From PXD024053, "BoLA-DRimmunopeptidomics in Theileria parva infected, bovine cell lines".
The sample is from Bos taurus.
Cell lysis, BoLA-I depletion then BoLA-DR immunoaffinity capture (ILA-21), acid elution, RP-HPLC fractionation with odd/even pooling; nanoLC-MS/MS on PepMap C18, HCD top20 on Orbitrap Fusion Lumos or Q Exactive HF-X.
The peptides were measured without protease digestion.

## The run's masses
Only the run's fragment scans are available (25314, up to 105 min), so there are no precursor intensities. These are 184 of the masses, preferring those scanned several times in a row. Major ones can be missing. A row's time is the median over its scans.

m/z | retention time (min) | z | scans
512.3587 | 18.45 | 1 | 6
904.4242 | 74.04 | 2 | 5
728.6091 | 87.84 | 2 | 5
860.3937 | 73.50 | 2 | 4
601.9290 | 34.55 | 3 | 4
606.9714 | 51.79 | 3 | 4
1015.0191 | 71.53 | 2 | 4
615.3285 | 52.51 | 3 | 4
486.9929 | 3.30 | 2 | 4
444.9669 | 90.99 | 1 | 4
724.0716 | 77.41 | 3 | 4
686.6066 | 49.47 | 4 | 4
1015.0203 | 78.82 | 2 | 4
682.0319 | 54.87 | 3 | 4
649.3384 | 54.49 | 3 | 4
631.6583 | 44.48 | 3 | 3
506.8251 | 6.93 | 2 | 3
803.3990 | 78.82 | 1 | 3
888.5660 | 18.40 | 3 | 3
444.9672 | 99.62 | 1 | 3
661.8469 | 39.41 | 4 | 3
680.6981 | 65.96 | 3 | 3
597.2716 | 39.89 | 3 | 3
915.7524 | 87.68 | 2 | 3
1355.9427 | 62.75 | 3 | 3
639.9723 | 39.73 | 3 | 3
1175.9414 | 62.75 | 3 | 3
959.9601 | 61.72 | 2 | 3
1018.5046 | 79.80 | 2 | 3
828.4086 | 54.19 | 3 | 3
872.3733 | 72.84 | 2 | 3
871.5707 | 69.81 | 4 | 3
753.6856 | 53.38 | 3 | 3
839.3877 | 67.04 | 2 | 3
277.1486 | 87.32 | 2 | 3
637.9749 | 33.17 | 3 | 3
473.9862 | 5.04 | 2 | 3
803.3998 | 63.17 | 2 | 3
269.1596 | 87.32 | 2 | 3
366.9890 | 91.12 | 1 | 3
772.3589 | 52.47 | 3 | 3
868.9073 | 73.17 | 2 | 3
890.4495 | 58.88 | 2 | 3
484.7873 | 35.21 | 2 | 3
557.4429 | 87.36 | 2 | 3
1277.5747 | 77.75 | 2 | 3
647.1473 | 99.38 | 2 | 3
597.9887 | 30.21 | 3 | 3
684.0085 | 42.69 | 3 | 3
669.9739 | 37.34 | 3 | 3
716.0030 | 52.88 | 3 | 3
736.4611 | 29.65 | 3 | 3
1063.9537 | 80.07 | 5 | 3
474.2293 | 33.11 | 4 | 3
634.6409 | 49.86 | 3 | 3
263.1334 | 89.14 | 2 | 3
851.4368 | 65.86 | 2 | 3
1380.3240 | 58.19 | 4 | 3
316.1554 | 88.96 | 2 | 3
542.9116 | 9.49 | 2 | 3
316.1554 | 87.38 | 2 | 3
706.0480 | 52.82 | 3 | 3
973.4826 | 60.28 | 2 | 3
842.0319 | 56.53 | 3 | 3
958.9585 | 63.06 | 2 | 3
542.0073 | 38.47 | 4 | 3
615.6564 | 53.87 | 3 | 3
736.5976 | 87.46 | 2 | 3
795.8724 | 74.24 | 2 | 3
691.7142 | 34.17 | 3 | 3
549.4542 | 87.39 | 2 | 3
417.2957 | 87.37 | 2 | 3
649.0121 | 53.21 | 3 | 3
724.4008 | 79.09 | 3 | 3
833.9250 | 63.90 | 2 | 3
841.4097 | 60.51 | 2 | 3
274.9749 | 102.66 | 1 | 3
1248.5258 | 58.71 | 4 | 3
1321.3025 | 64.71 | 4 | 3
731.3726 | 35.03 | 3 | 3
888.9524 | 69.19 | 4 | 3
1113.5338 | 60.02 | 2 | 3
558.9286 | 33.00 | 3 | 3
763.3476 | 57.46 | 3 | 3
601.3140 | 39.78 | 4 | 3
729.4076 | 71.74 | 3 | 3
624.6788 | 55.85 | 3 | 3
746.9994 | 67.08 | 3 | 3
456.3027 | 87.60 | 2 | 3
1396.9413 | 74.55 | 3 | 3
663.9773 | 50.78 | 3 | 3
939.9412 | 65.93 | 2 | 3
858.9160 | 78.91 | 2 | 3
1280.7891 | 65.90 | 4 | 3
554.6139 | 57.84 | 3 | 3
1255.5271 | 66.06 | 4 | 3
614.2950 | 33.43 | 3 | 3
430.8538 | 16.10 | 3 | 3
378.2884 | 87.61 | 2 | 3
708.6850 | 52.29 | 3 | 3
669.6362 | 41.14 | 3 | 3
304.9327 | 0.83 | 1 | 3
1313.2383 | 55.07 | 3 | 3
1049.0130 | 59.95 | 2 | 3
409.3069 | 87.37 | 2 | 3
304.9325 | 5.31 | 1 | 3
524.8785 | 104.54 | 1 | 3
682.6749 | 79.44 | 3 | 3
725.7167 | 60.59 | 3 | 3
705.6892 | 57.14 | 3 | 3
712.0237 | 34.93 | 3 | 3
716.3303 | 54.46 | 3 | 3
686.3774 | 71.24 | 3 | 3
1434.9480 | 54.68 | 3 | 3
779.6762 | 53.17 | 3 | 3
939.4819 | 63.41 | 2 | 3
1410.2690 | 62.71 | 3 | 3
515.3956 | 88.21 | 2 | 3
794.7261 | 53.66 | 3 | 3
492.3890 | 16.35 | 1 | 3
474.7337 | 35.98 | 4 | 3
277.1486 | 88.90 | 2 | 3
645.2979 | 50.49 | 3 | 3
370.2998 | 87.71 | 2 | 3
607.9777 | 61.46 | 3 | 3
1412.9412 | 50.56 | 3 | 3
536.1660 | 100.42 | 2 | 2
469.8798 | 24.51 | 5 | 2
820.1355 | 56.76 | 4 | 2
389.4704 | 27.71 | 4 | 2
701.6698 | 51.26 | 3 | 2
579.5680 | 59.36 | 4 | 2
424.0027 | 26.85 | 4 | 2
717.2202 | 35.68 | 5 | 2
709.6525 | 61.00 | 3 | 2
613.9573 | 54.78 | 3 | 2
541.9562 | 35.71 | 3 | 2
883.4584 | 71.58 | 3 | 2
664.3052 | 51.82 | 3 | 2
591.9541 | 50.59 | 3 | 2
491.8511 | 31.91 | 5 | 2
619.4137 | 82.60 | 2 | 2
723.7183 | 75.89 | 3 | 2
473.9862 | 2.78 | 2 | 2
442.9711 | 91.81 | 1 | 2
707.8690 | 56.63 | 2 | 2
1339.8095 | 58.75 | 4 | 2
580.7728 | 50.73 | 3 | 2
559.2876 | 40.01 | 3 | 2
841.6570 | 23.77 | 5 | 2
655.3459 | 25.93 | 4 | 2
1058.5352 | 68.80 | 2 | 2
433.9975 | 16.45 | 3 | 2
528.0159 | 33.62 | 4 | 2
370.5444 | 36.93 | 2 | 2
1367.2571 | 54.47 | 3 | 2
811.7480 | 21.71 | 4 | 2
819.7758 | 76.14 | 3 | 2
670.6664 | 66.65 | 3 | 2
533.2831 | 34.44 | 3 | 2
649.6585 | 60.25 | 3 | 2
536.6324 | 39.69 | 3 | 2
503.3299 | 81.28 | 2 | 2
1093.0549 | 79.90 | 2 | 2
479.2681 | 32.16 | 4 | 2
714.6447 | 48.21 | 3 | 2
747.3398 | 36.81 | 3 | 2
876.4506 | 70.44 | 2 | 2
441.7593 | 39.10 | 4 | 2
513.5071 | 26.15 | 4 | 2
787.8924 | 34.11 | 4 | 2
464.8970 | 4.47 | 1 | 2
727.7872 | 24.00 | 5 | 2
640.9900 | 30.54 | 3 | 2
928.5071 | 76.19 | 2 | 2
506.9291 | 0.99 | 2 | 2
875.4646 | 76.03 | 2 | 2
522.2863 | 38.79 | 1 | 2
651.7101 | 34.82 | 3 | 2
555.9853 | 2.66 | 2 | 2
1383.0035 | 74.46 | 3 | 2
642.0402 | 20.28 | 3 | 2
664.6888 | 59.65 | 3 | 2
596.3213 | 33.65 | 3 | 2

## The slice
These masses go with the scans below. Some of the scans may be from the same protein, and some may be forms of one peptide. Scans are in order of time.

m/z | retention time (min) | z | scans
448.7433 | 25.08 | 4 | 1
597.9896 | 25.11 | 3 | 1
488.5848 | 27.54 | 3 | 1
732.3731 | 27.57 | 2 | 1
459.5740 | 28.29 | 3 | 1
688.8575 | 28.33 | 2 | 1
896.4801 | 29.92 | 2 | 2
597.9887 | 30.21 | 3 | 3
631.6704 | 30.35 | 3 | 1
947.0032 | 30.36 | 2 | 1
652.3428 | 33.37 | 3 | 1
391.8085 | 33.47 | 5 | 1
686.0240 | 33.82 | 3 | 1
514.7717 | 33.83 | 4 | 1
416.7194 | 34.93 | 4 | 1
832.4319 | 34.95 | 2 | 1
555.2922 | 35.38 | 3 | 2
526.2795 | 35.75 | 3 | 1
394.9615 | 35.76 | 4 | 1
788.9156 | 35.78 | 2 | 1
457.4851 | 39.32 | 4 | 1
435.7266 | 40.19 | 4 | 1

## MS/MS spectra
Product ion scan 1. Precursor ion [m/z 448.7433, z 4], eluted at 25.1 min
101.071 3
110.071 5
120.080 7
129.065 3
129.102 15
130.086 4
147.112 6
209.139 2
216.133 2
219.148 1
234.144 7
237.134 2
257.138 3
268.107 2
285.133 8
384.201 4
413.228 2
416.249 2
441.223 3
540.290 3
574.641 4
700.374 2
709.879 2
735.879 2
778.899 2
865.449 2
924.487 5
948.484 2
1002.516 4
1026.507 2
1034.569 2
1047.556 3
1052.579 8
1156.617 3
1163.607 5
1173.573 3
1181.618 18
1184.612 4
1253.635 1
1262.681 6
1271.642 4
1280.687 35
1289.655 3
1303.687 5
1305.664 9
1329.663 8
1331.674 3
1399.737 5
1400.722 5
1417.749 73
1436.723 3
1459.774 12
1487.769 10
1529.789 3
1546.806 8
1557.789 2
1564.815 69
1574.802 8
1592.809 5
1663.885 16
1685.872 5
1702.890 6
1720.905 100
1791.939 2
What it could be:
- AGVFHVEKNGRYSISK - 99%
Annotation: 101.071 a2, 110.071 H immonium, 120.080 F immonium, 129.065 b2, 129.102 y1-H2O, 130.086 y1-NH3, 147.112 y1, 209.139 HV-CO internal, 216.133 y2-H2O, 234.144 y2, 237.134 HV internal, 257.138 FH-CO internal, 285.133 FH internal, 384.201 VFH internal, 416.249 y4-H2O, 441.223 GVFH internal, 700.374 y12-H2O++, 924.487 y8, 1034.569 y9-H2O, 1052.579 y9, 1163.607 y10-H2O, 1181.618 y10, 1262.681 y11-H2O, 1280.687 y11, 1399.737 y12-H2O, 1400.722 y12-NH3, 1417.749 y12, 1546.806 y13-H2O, 1564.815 y13, 1663.885 y14, 1702.890 y15-H2O, 1720.905 y15, 1791.939 parent

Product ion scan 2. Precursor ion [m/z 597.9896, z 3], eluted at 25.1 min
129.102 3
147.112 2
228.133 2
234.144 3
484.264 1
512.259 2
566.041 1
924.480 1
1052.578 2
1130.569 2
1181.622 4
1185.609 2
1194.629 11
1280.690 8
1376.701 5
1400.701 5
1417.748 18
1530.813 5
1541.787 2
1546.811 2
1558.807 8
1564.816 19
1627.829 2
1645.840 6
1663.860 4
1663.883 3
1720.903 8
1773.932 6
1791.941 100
The same neutral mass as scan 1, at another charge and at about the same time. The peaks in common include scan 1's y8, y9, y10, y11, y12, y13, y14 and y15.
What it could be:
- AGVFHVEKNGRYSISK - 99%
Annotation: 129.102 y1-H2O, 147.112 y1, 228.133 b3, 234.144 y2, 484.264 a5, 512.259 b5, 924.480 y8, 1052.578 y9, 1181.622 y10, 1280.690 y11, 1417.748 y12, 1530.813 a14, 1541.787 b14-NH3, 1546.811 y13-H2O, 1558.807 b14, 1564.816 y13, 1627.829 b15-H2O, 1645.840 b15, 1663.883 y14, 1720.903 y15, 1791.941 parent

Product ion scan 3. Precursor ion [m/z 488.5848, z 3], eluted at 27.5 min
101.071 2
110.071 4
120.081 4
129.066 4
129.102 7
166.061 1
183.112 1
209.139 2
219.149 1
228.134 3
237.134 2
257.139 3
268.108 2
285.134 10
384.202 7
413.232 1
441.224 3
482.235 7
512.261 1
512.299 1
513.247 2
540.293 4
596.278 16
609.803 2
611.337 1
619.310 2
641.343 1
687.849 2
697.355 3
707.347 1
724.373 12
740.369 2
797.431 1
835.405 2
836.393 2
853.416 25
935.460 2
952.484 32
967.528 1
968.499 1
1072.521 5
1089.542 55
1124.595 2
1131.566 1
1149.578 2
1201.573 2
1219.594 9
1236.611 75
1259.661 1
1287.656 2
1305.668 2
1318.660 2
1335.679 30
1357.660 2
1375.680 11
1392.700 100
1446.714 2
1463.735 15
Against scan 1, this peptide measures about 328.21 Da lighter. The peaks in common include scan 1's b2. Shifted by that mass: scan 1's y8 to 596.278 (y5 here), y9 to 724.373 (y6 here), y10 to 853.416 (y7 here), y11 to 952.484 (y8 here), y12 to 1089.542 (y9 here).
What it could be:
- AGVFHVEKNGRYS - 99%
Annotation: 101.071 a2, 110.071 H immonium, 120.081 F immonium, 129.066 b2, 209.139 HV-CO internal, 228.134 b3, 237.134 HV internal, 257.139 FH-CO internal, 285.134 FH internal, 384.202 VFH internal, 441.224 GVFH internal, 482.235 y4, 512.261 b5, 513.247 FHVE internal, 596.278 y5, 609.803 y10-H2O++, 687.849 y12-H2O++, 707.347 y6-NH3, 724.373 y6, 740.369 b7, 835.405 y7-H2O, 836.393 y7-NH3, 853.416 y7, 935.460 y8-NH3, 952.484 y8, 1072.521 y9-NH3, 1089.542 y9, 1219.594 y10-NH3, 1236.611 y10, 1318.660 y11-NH3, 1335.679 y11, 1375.680 y12-NH3, 1392.700 y12, 1463.735 parent

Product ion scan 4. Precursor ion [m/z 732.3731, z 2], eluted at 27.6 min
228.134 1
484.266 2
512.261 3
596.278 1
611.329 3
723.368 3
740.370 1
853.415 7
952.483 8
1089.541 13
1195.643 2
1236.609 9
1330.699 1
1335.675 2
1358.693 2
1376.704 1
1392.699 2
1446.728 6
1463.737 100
The same neutral mass as scan 3, in a different charge state and at about the same time. Shared peaks include scan 3's b7, y5, y7, y8, y9, y10, y11 and y12.
What it could be:
- AGVFHVEKNGRYS - 99%
Annotation: 228.134 b3, 484.266 a5, 512.261 b5, 596.278 y5, 611.329 b6, 723.368 parent-H2O++, 740.370 b7, 853.415 y7, 952.483 y8, 1089.541 y9, 1236.609 y10, 1330.699 a12, 1335.675 y11, 1358.693 b12, 1392.699 y12, 1463.737 parent

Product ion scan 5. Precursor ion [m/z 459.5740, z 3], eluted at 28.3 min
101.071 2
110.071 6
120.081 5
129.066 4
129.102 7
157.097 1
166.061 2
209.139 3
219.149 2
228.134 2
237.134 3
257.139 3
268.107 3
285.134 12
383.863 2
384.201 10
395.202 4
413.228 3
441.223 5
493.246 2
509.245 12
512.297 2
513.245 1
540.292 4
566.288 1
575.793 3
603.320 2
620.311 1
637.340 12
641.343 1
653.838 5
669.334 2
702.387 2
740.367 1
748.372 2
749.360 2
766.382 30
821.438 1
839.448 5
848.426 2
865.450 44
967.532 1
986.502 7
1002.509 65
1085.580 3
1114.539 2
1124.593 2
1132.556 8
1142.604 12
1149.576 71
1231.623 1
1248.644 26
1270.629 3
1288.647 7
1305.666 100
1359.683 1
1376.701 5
Relative to scan 4, the neutral mass is about 87.03 Da lighter. The peaks in common include scan 4's b3 and b7. Moved by the same mass: scan 4's y5 to 509.245 (y4 here), y7 to 766.382 (y6 here), y8 to 865.450 (y7 here), y9 to 1002.509 (y8 here), y10 to 1149.576 (y9 here).
What it could be:
- AGVFHVEKNGRY - 99%
Annotation: 101.071 a2, 110.071 H immonium, 120.081 F immonium, 129.066 b2, 129.102 GV-CO internal, 157.097 GV internal, 209.139 HV-CO internal, 228.134 b3, 237.134 HV internal, 257.139 FH-CO internal, 285.134 FH internal, 383.863 y9+++, 384.201 VFH internal, 395.202 y3, 441.223 GVFH internal, 493.246 y8-NH3++, 509.245 y4, 513.245 FHVE internal, 566.288 y9-H2O++, 620.311 y5-NH3, 637.340 y5, 740.367 b7, 748.372 y6-H2O, 749.360 y6-NH3, 766.382 y6, 848.426 y7-NH3, 865.450 y7, 1002.509 y8, 1132.556 y9-NH3, 1149.576 y9, 1231.623 y10-NH3, 1248.644 y10, 1288.647 y11-NH3, 1305.666 y11, 1376.701 parent

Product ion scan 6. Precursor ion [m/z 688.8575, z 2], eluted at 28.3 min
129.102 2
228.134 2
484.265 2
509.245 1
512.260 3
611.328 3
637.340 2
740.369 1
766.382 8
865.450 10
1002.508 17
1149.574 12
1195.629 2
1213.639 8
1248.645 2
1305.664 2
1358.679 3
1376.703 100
The same neutral mass as scan 5, at another charge and at about the same time. The peaks in common include that scan's y4, y5, y6, y7, y8, y9, y10 and y11.
What it could be:
- AGVFHVEKNGRY - 99%
Annotation: 228.134 b3, 484.265 a5, 509.245 y4, 512.260 b5, 611.328 b6, 637.340 y5, 740.369 b7, 766.382 y6, 865.450 y7, 1002.508 y8, 1149.574 y9, 1195.629 b11, 1248.645 y10, 1305.664 y11, 1376.703 parent

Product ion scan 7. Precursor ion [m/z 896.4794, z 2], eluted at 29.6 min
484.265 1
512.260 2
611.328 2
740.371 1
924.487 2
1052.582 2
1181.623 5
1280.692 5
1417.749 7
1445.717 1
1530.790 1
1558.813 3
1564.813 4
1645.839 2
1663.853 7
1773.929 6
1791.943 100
Same neutral mass as scan 1, at another charge, but 5 min later. Recurring here: scan 1's y8, y9, y10, y11, y12 and y13.
What it could be:
- AGVFHVEKNGRYSISK - 99%
Annotation: 484.265 a5, 512.260 b5, 611.328 b6, 740.371 b7, 924.487 y8, 1052.582 y9, 1181.623 y10, 1280.692 y11, 1417.749 y12, 1445.717 b13, 1558.813 b14, 1564.813 y13, 1645.839 b15, 1791.943 parent

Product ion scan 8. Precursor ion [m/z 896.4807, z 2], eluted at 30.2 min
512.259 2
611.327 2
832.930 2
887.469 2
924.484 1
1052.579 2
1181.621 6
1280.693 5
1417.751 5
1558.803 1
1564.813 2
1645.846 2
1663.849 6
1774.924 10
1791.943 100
Same neutral mass as scan 2, at another charge, but 5 min later. The peaks in common include that scan's b14, b15, y8, y9, y10, y11, y12 and y13.
What it could be:
- AGVFHVEKNGRYSISK - 99%
Annotation: 512.259 b5, 611.327 b6, 887.469 parent-H2O++, 924.484 y8, 1052.579 y9, 1181.621 y10, 1280.693 y11, 1417.751 y12, 1558.803 b14, 1564.813 y13, 1645.846 b15, 1791.943 parent

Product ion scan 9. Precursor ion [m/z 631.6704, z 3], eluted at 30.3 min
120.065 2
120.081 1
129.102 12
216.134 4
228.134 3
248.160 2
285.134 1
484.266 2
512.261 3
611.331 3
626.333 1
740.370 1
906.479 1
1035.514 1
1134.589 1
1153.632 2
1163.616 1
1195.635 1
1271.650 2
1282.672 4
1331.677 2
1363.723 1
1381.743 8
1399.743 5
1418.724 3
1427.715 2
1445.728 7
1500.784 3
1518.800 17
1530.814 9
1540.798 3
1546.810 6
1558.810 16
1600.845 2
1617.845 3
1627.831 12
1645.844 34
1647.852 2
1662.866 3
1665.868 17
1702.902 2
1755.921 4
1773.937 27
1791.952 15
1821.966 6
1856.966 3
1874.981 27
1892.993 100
Relative to scan 2, this peptide measures about 101.04 Da heavier. Shared peaks include scan 2's b3, b5, b14 and b15. Shifted by that mass: that scan's y1 to 248.160 (y2 here), y9 to 1153.632 (y10 here), y10 to 1282.672 (y11 here), y11 to 1381.743 (y12 here), y12 to 1518.800 (y13 here).
What it could be:
- AGVFHVEKNGRYSISKT - 99%
Annotation: 120.065 y1, 120.081 F immonium, 216.134 SK internal, 228.134 b3, 248.160 y2, 285.134 FH internal, 484.266 a5, 512.261 b5, 611.331 b6, 740.370 b7, 1153.632 y10, 1195.635 b11, 1282.672 y11, 1363.723 y12-H2O, 1381.743 y12, 1427.715 b13-H2O, 1445.728 b13, 1500.784 y13-H2O, 1518.800 y13, 1530.814 a14, 1540.798 b14-H2O, 1558.810 b14, 1617.845 a15, 1627.831 b15-H2O, 1645.844 b15, 1647.852 y14-H2O, 1665.868 y14, 1755.921 b16-H2O, 1773.937 b16, 1821.966 y16, 1892.993 parent

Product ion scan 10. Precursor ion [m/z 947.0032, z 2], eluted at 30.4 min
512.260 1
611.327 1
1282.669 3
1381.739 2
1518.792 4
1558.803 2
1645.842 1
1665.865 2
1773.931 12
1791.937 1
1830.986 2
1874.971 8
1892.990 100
The same neutral mass as scan 9, in a different charge state and at about the same time. Recurring here: that scan's b6, b14, b15, b16, y11, y12, y13 and y14.
What it could be:
- AGVFHVEKNGRYSISKT - 90%
Annotation: 512.260 b5, 611.327 b6, 1282.669 y11, 1381.739 y12, 1518.792 y13, 1558.803 b14, 1645.842 b15, 1665.865 y14, 1773.931 b16, 1892.990 parent

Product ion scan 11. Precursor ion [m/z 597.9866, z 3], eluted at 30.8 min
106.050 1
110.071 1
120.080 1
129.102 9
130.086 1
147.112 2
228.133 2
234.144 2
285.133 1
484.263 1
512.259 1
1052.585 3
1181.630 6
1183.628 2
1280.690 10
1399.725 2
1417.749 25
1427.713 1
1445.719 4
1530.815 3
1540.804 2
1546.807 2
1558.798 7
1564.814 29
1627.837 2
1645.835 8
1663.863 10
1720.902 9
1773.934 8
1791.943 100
The same neutral mass as scan 1, in a different charge state, but 6 min later. The peaks in common include that scan's y1, y2, y9, y10, y11, y12, y13 and y15.
What it could be:
- AGVFHVEKNGRYSISK - 99%
Annotation: 110.071 H immonium, 120.080 F immonium, 129.102 y1-H2O, 130.086 y1-NH3, 147.112 y1, 228.133 b3, 234.144 y2, 285.133 FH internal, 484.263 a5, 512.259 b5, 1052.585 y9, 1181.630 y10, 1280.690 y11, 1399.725 y12-H2O, 1417.749 y12, 1427.713 b13-H2O, 1445.719 b13, 1530.815 a14, 1540.804 b14-H2O, 1546.807 y13-H2O, 1558.798 b14, 1564.814 y13, 1627.837 b15-H2O, 1645.835 b15, 1720.902 y15, 1791.943 parent

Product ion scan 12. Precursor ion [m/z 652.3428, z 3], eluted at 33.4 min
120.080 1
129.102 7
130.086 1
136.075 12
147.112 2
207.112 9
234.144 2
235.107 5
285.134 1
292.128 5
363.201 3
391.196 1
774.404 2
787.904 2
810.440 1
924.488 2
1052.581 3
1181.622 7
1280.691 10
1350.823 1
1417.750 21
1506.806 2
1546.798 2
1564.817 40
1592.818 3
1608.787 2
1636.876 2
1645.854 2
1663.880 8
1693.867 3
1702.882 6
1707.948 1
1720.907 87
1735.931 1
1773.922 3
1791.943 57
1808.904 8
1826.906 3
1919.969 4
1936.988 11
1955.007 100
Compared with scan 2, the neutral mass is about 163.06 Da heavier. Shared peaks include scan 2's y8, y9, y10, y11, y12, y13, y14 and y15. Shifted by that mass: that scan's b3 to 391.196 (b4 here), b15 to 1808.904 (b16 here).
What it could be:
- YAGVFHVEKNGRYSISK - 99%
Annotation: 120.080 F immonium, 129.102 y1-H2O, 130.086 y1-NH3, 136.075 Y immonium, 147.112 y1, 207.112 a2, 234.144 y2, 235.107 b2, 285.134 FH internal, 292.128 b3, 363.201 a4, 391.196 b4, 810.440 y7, 924.488 y8, 1052.581 y9, 1181.622 y10, 1280.691 y11, 1417.750 y12, 1546.798 y13-H2O, 1564.817 y13, 1608.787 b14, 1663.880 y14, 1702.882 y15-H2O, 1720.907 y15, 1773.922 y16-H2O, 1791.943 y16, 1808.904 b16, 1955.007 parent

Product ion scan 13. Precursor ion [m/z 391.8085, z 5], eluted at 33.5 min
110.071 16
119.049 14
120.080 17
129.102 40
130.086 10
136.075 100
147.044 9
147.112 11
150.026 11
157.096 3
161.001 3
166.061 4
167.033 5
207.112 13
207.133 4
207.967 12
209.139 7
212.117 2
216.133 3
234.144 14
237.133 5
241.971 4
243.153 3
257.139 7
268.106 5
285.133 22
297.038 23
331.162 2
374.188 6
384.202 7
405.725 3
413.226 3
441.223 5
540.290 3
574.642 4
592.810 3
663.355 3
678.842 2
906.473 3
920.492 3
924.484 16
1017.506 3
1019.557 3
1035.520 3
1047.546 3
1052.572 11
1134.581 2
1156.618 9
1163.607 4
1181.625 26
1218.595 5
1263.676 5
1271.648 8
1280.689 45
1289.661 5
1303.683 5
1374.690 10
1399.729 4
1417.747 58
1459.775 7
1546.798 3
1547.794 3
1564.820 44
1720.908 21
The same neutral mass as scan 12, in a different charge state and at about the same time. Recurring here: that scan's y2, y8, y9, y10, y11, y12, y13 and y15.
What it could be:
- YAGVFHVEKNGRYSISK - 99%
Annotation: 110.071 H immonium, 120.080 F immonium, 129.102 y1-H2O, 130.086 y1-NH3, 136.075 Y immonium, 147.112 y1, 157.096 GV internal, 207.112 a2, 209.139 HV-CO internal, 216.133 y2-H2O, 234.144 y2, 237.133 HV internal, 257.139 FH-CO internal, 285.133 FH internal, 384.202 VFH internal, 405.725 y7++, 441.223 GVFH internal, 906.473 y8-H2O, 924.484 y8, 1052.572 y9, 1163.607 y10-H2O, 1181.625 y10, 1280.689 y11, 1399.729 y12-H2O, 1417.747 y12, 1546.798 y13-H2O, 1547.794 y13-NH3, 1564.820 y13, 1720.908 y15

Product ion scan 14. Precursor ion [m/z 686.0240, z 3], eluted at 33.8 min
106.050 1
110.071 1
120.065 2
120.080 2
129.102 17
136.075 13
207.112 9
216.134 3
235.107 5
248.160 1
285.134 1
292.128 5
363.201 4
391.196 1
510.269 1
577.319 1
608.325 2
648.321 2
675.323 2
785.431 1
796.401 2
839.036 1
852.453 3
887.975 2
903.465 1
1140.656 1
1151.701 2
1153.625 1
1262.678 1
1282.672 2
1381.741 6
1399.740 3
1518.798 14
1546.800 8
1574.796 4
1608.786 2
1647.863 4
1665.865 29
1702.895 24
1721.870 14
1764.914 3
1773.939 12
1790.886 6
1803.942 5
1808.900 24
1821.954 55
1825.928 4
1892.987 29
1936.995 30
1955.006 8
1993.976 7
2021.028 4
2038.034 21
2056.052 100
Relative to scan 12, the neutral mass is about 101.04 Da heavier. Shared peaks include that scan's b2, b3, b4, b14 and b16. Moved by the same mass: that scan's y1 to 248.160 (y2 here), y9 to 1153.625 (y10 here), y10 to 1282.672 (y11 here), y11 to 1381.741 (y12 here), y12 to 1518.798 (y13 here).
What it could be:
- YAGVFHVEKNGRYSISKT - 99%
Annotation: 110.071 H immonium, 120.065 y1, 120.080 F immonium, 136.075 Y immonium, 207.112 a2, 216.134 SK internal, 235.107 b2, 248.160 y2, 285.134 FH internal, 292.128 b3, 363.201 a4, 391.196 b4, 577.319 y10++, 675.323 b6, 1153.625 y10, 1282.672 y11, 1381.741 y12, 1518.798 y13, 1608.786 b14, 1647.863 y14-H2O, 1665.865 y14, 1721.870 b15, 1790.886 b16-H2O, 1803.942 y16-H2O, 1808.900 b16, 1821.954 y16, 1892.987 y17, 1936.995 b17, 2056.052 parent

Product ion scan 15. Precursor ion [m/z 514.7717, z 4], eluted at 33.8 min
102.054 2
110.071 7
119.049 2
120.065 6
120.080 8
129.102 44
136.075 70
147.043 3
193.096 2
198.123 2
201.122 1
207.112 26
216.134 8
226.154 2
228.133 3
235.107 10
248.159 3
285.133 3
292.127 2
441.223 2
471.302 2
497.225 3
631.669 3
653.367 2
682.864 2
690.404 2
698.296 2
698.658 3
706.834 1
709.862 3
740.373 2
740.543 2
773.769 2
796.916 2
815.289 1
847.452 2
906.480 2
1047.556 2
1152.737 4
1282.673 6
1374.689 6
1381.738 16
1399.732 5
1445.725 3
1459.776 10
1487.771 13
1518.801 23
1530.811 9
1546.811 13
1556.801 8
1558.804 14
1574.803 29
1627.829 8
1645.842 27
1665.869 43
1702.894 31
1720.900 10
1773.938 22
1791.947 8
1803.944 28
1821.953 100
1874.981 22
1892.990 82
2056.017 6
The same neutral mass as scan 14, at another charge and at about the same time. Shared peaks include scan 14's y1, y2, y11, y12, y13, y14, y16 and y17.
What it could be:
- YAGVFHVEKNGRYSISKT - 99%
Annotation: 102.054 y1-H2O, 110.071 H immonium, 120.065 y1, 120.080 F immonium, 136.075 Y immonium, 198.123 SK-H2O internal, 201.122 SI internal, 207.112 a2, 216.134 SK internal, 228.133 AGV internal, 235.107 b2, 248.159 y2, 285.133 FH internal, 292.127 b3, 441.223 GVFH internal, 631.669 y17+++, 682.864 y12-NH3++, 1282.673 y11, 1381.738 y12, 1518.801 y13, 1665.869 y14, 1803.944 y16-H2O, 1821.953 y16, 1874.981 y17-H2O, 1892.990 y17

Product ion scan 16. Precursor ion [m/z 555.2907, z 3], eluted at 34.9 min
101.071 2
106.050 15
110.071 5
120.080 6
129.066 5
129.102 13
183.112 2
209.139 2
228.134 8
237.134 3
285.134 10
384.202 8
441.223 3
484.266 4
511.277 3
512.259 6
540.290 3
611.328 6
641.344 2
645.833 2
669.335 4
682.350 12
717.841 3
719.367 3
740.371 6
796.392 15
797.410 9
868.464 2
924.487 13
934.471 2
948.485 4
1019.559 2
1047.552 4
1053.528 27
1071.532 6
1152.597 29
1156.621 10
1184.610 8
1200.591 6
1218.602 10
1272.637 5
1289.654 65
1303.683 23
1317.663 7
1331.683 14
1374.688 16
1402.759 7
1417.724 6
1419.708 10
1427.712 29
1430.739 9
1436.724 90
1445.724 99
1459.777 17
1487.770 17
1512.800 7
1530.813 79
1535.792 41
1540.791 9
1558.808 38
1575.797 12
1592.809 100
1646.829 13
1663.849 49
Relative to scan 11, this peptide measures about 128.09 Da lighter. Recurring here: scan 11's b3, b5, b13 and b14. Shifted by that mass: scan 11's y9 to 924.487 (y8 here), y10 to 1053.528 (y9 here), y11 to 1152.597 (y10 here), y12 to 1289.654 (y11 here), y13 to 1436.724 (y12 here).
What it could be:
- AGVFHVEKNGRYSIS - 99%
Annotation: 101.071 a2, 106.050 y1, 110.071 H immonium, 120.080 F immonium, 129.066 b2, 209.139 HV-CO internal, 228.134 b3, 237.134 HV internal, 285.134 FH internal, 384.202 VFH internal, 441.223 GVFH internal, 484.266 a5, 512.259 b5, 611.328 b6, 682.350 y6, 740.371 b7, 796.392 y7, 868.464 b8, 924.487 y8, 1053.528 y9, 1152.597 y10, 1272.637 y11-NH3, 1289.654 y11, 1417.724 a13, 1419.708 y12-NH3, 1427.712 b13-H2O, 1436.724 y12, 1445.724 b13, 1530.813 a14, 1535.792 y13, 1540.791 b14-H2O, 1558.808 b14, 1575.797 y14-NH3, 1592.809 y14, 1663.849 parent

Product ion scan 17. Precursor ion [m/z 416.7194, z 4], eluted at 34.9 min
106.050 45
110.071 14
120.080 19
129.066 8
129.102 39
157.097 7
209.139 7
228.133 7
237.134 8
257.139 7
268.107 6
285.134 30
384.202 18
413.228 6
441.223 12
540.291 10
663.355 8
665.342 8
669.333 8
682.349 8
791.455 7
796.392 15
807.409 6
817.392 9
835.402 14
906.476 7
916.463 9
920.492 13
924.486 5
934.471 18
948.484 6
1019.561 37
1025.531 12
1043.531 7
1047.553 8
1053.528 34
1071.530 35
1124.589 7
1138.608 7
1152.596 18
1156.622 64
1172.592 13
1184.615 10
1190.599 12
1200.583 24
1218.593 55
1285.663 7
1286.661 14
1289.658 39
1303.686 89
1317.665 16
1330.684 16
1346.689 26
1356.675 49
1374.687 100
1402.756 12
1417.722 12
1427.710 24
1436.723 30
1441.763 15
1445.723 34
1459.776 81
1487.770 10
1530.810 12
The same neutral mass as scan 16, in a different charge state and at about the same time. The peaks in common include scan 16's y1, y6, y7, y8, y9, y10, y11 and y12.
What it could be:
- AGVFHVEKNGRYSIS - 99%
Annotation: 106.050 y1, 110.071 H immonium, 120.080 F immonium, 129.066 b2, 228.133 b3, 384.202 VFH internal, 441.223 GVFH internal, 682.349 y6, 796.392 y7, 906.476 y8-H2O, 924.486 y8, 1053.528 y9, 1152.596 y10, 1289.658 y11, 1417.722 a13, 1427.710 b13-H2O, 1436.723 y12, 1445.723 b13

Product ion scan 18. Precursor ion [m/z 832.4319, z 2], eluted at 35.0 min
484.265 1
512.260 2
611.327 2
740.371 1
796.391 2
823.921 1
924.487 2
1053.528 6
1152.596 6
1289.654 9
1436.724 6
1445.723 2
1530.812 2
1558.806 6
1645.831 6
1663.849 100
The same neutral mass as scan 17, in a different charge state and at about the same time. The peaks in common include scan 17's b13, y7, y8, y9, y10, y11 and y12.
What it could be:
- AGVFHVEKNGRYSIS - 99%
Annotation: 484.265 a5, 512.260 b5, 611.327 b6, 740.371 b7, 796.391 y7, 823.921 parent-NH3++, 924.487 y8, 1053.528 y9, 1152.596 y10, 1289.654 y11, 1436.724 y12, 1445.723 b13, 1530.812 a14, 1558.806 b14, 1663.849 parent

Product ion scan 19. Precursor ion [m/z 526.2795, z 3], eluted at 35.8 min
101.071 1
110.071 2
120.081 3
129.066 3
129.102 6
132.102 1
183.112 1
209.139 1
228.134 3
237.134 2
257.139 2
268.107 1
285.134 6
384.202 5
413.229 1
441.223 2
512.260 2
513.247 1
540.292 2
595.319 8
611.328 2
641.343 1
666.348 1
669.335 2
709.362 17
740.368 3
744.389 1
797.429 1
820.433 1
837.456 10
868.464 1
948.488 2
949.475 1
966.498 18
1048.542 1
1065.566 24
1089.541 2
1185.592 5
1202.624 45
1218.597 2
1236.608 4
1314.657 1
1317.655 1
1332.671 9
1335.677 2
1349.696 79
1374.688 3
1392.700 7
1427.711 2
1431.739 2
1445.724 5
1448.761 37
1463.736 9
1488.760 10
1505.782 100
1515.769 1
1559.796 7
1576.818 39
Compared with scan 17, the neutral mass is about 87.03 Da lighter. The peaks in common include that scan's b2, b3 and b13. Shifted by that mass: scan 17's y6 to 595.319 (y5 here), y7 to 709.362 (y6 here), y8 to 837.456 (y7 here), y9 to 966.498 (y8 here), y10 to 1065.566 (y9 here).
What it could be:
- AGVFHVEKNGRYSI - 99%
Annotation: 101.071 a2, 110.071 H immonium, 120.081 F immonium, 129.066 b2, 132.102 y1, 209.139 HV-CO internal, 228.134 b3, 237.134 HV internal, 257.139 FH-CO internal, 285.134 FH internal, 384.202 VFH internal, 441.223 GVFH internal, 512.260 b5, 513.247 FHVE internal, 595.319 y5, 611.328 b6, 666.348 y11-H2O++, 709.362 y6, 740.368 b7, 744.389 y13-H2O++, 820.433 y7-NH3, 837.456 y7, 868.464 b8, 948.488 y8-H2O, 949.475 y8-NH3, 966.498 y8, 1048.542 y9-NH3, 1065.566 y9, 1185.592 y10-NH3, 1202.624 y10, 1332.671 y11-NH3, 1349.696 y11, 1427.711 b13-H2O, 1431.739 y12-NH3, 1445.724 b13, 1448.761 y12, 1488.760 y13-NH3, 1505.782 y13, 1576.818 parent

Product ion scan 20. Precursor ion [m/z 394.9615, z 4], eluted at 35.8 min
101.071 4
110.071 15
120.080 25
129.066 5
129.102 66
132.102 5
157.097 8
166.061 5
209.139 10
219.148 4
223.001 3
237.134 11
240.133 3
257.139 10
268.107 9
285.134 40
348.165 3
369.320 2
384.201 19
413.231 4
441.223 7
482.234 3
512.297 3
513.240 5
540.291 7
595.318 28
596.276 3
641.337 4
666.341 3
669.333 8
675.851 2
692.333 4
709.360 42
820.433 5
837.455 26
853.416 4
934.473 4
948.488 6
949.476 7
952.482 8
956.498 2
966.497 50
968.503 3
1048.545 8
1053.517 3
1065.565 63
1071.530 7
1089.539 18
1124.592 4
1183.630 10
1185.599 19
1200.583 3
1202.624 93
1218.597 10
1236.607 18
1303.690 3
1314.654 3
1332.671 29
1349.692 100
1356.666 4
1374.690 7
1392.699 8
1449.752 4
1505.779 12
The same neutral mass as scan 19, in a different charge state and at about the same time. The peaks in common include scan 19's y5, y6, y7, y8, y9, y10, y11 and y13.
What it could be:
- AGVFHVEKNGRYSI - 99%
Annotation: 101.071 a2, 110.071 H immonium, 120.080 F immonium, 129.066 b2, 129.102 GV-CO internal, 132.102 y1, 157.097 GV internal, 209.139 HV-CO internal, 237.134 HV internal, 257.139 FH-CO internal, 285.134 FH internal, 384.201 VFH internal, 441.223 GVFH internal, 595.318 y5, 666.341 y11-H2O++, 692.333 y6-NH3, 709.360 y6, 820.433 y7-NH3, 837.455 y7, 948.488 y8-H2O, 949.476 y8-NH3, 966.497 y8, 1048.545 y9-NH3, 1065.565 y9, 1185.599 y10-NH3, 1202.624 y10, 1332.671 y11-NH3, 1349.692 y11, 1505.779 y13

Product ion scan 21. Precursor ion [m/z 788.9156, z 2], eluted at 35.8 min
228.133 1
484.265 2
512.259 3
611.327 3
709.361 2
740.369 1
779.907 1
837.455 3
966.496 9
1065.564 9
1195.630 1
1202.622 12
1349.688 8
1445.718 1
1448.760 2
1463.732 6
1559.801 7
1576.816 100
The same neutral mass as scan 19, at another charge and at about the same time. The peaks in common include that scan's b13, y6, y7, y8, y9, y10, y11 and y12.
What it could be:
- AGVFHVEKNGRYSI - 99%
Annotation: 228.133 b3, 484.265 a5, 512.259 b5, 611.327 b6, 709.361 y6, 740.369 b7, 779.907 parent-H2O++, 837.455 y7, 966.496 y8, 1065.564 y9, 1195.630 b11, 1202.622 y10, 1349.688 y11, 1445.718 b13, 1448.760 y12, 1576.816 parent

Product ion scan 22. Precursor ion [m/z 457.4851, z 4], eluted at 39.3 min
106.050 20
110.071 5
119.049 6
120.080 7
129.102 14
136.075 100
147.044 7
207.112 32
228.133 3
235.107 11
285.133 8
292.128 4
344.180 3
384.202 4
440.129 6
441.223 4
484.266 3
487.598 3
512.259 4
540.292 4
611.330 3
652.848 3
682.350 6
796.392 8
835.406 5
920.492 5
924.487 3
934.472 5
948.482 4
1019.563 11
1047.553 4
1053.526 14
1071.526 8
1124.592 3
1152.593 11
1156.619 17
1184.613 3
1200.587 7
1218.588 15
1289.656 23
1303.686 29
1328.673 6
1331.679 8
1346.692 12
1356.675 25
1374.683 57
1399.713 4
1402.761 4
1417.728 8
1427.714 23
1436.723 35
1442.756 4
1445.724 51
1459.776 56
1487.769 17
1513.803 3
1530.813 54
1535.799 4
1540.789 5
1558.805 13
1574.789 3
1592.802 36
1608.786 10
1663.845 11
Compared with scan 13, this peptide measures about 128.09 Da lighter. Shifted by that mass: scan 13's y2 to 106.050 (y1 here), y8 to 796.392 (y7 here), y9 to 924.487 (y8 here), y10 to 1053.526 (y9 here), y11 to 1152.593 (y10 here).
What it could be:
- YAGVFHVEKNGRYSIS - 99%
Annotation: 106.050 y1, 110.071 H immonium, 120.080 F immonium, 136.075 Y immonium, 207.112 a2, 228.133 AGV internal, 235.107 b2, 292.128 b3, 384.202 VFH internal, 441.223 GVFH internal, 682.350 y6, 796.392 y7, 924.487 y8, 1053.526 y9, 1152.593 y10, 1289.656 y11, 1436.723 y12, 1535.799 y13, 1574.789 y14-H2O, 1592.802 y14, 1608.786 b14, 1663.845 y15

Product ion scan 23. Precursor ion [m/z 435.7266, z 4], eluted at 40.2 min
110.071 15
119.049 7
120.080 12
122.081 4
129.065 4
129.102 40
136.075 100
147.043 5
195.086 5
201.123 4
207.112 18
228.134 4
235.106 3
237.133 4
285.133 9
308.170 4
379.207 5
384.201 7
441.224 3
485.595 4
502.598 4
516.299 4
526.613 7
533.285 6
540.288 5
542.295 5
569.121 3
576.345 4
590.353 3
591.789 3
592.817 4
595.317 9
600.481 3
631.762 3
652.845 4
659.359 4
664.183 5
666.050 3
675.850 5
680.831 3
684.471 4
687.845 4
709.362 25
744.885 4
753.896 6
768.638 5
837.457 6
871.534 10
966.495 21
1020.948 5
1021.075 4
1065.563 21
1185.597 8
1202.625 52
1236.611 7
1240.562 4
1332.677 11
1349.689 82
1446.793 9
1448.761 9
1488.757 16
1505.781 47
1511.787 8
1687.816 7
Against scan 22, the neutral mass is about 87.03 Da lighter. Recurring here: that scan's b2. Moved by the same mass: that scan's y6 to 595.317 (y5 here), y7 to 709.362 (y6 here), y8 to 837.457 (y7 here), y9 to 966.495 (y8 here), y10 to 1065.563 (y9 here).
What it could be:
- YAGVFHVEKNGRYSI - 99%
Annotation: 110.071 H immonium, 120.080 F immonium, 129.065 AG internal, 136.075 Y immonium, 201.123 y2-H2O, 207.112 a2, 228.134 AGV internal, 235.106 b2, 237.133 HV internal, 285.133 FH internal, 384.201 VFH internal, 441.224 GVFH internal, 502.598 y13+++, 533.285 y9++, 595.317 y5, 709.362 y6, 744.885 y13-NH3++, 837.457 y7, 966.495 y8, 1065.563 y9, 1185.597 y10-NH3, 1202.625 y10, 1349.689 y11, 1448.761 y12, 1488.757 y13-NH3, 1505.781 y13

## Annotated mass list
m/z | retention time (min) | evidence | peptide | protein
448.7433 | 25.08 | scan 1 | AGVFHVEKNGRYSISK | CD44
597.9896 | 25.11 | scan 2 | AGVFHVEKNGRYSISK | CD44
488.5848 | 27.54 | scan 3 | AGVFHVEKNGRYS | CD44
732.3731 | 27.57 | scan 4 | AGVFHVEKNGRYS | CD44
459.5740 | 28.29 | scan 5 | AGVFHVEKNGRY | CD44
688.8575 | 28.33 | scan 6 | AGVFHVEKNGRY | CD44
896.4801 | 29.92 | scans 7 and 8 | AGVFHVEKNGRYSISK | CD44
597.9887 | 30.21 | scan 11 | AGVFHVEKNGRYSISK | CD44
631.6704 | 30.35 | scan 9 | AGVFHVEKNGRYSISKT | CD44
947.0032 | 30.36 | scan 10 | AGVFHVEKNGRYSISKT | CD44
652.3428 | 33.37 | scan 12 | YAGVFHVEKNGRYSISK | CD44
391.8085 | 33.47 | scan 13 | YAGVFHVEKNGRYSISK | CD44
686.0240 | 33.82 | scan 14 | YAGVFHVEKNGRYSISKT | CD44
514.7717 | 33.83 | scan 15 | YAGVFHVEKNGRYSISKT | CD44
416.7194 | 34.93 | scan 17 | AGVFHVEKNGRYSIS | CD44
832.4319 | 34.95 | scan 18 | AGVFHVEKNGRYSIS | CD44
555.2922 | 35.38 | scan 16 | AGVFHVEKNGRYSIS | CD44
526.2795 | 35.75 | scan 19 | AGVFHVEKNGRYSI | CD44
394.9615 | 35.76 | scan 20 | AGVFHVEKNGRYSI | CD44
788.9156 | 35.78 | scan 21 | AGVFHVEKNGRYSI | CD44
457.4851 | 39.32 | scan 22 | YAGVFHVEKNGRYSIS | CD44
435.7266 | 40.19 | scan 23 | YAGVFHVEKNGRYSI | CD44

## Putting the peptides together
- Scans 1, 2, 3, 4, 5, 6, 7, 8, 9, 10, 11, 12, 13, 14, 15, 16, 17, 18, 19, 20, 21, 22 and 23: 10 peptides of CD44 antigen (CD44, Q29423). These scans cover residues 30-47 of its 366 residues.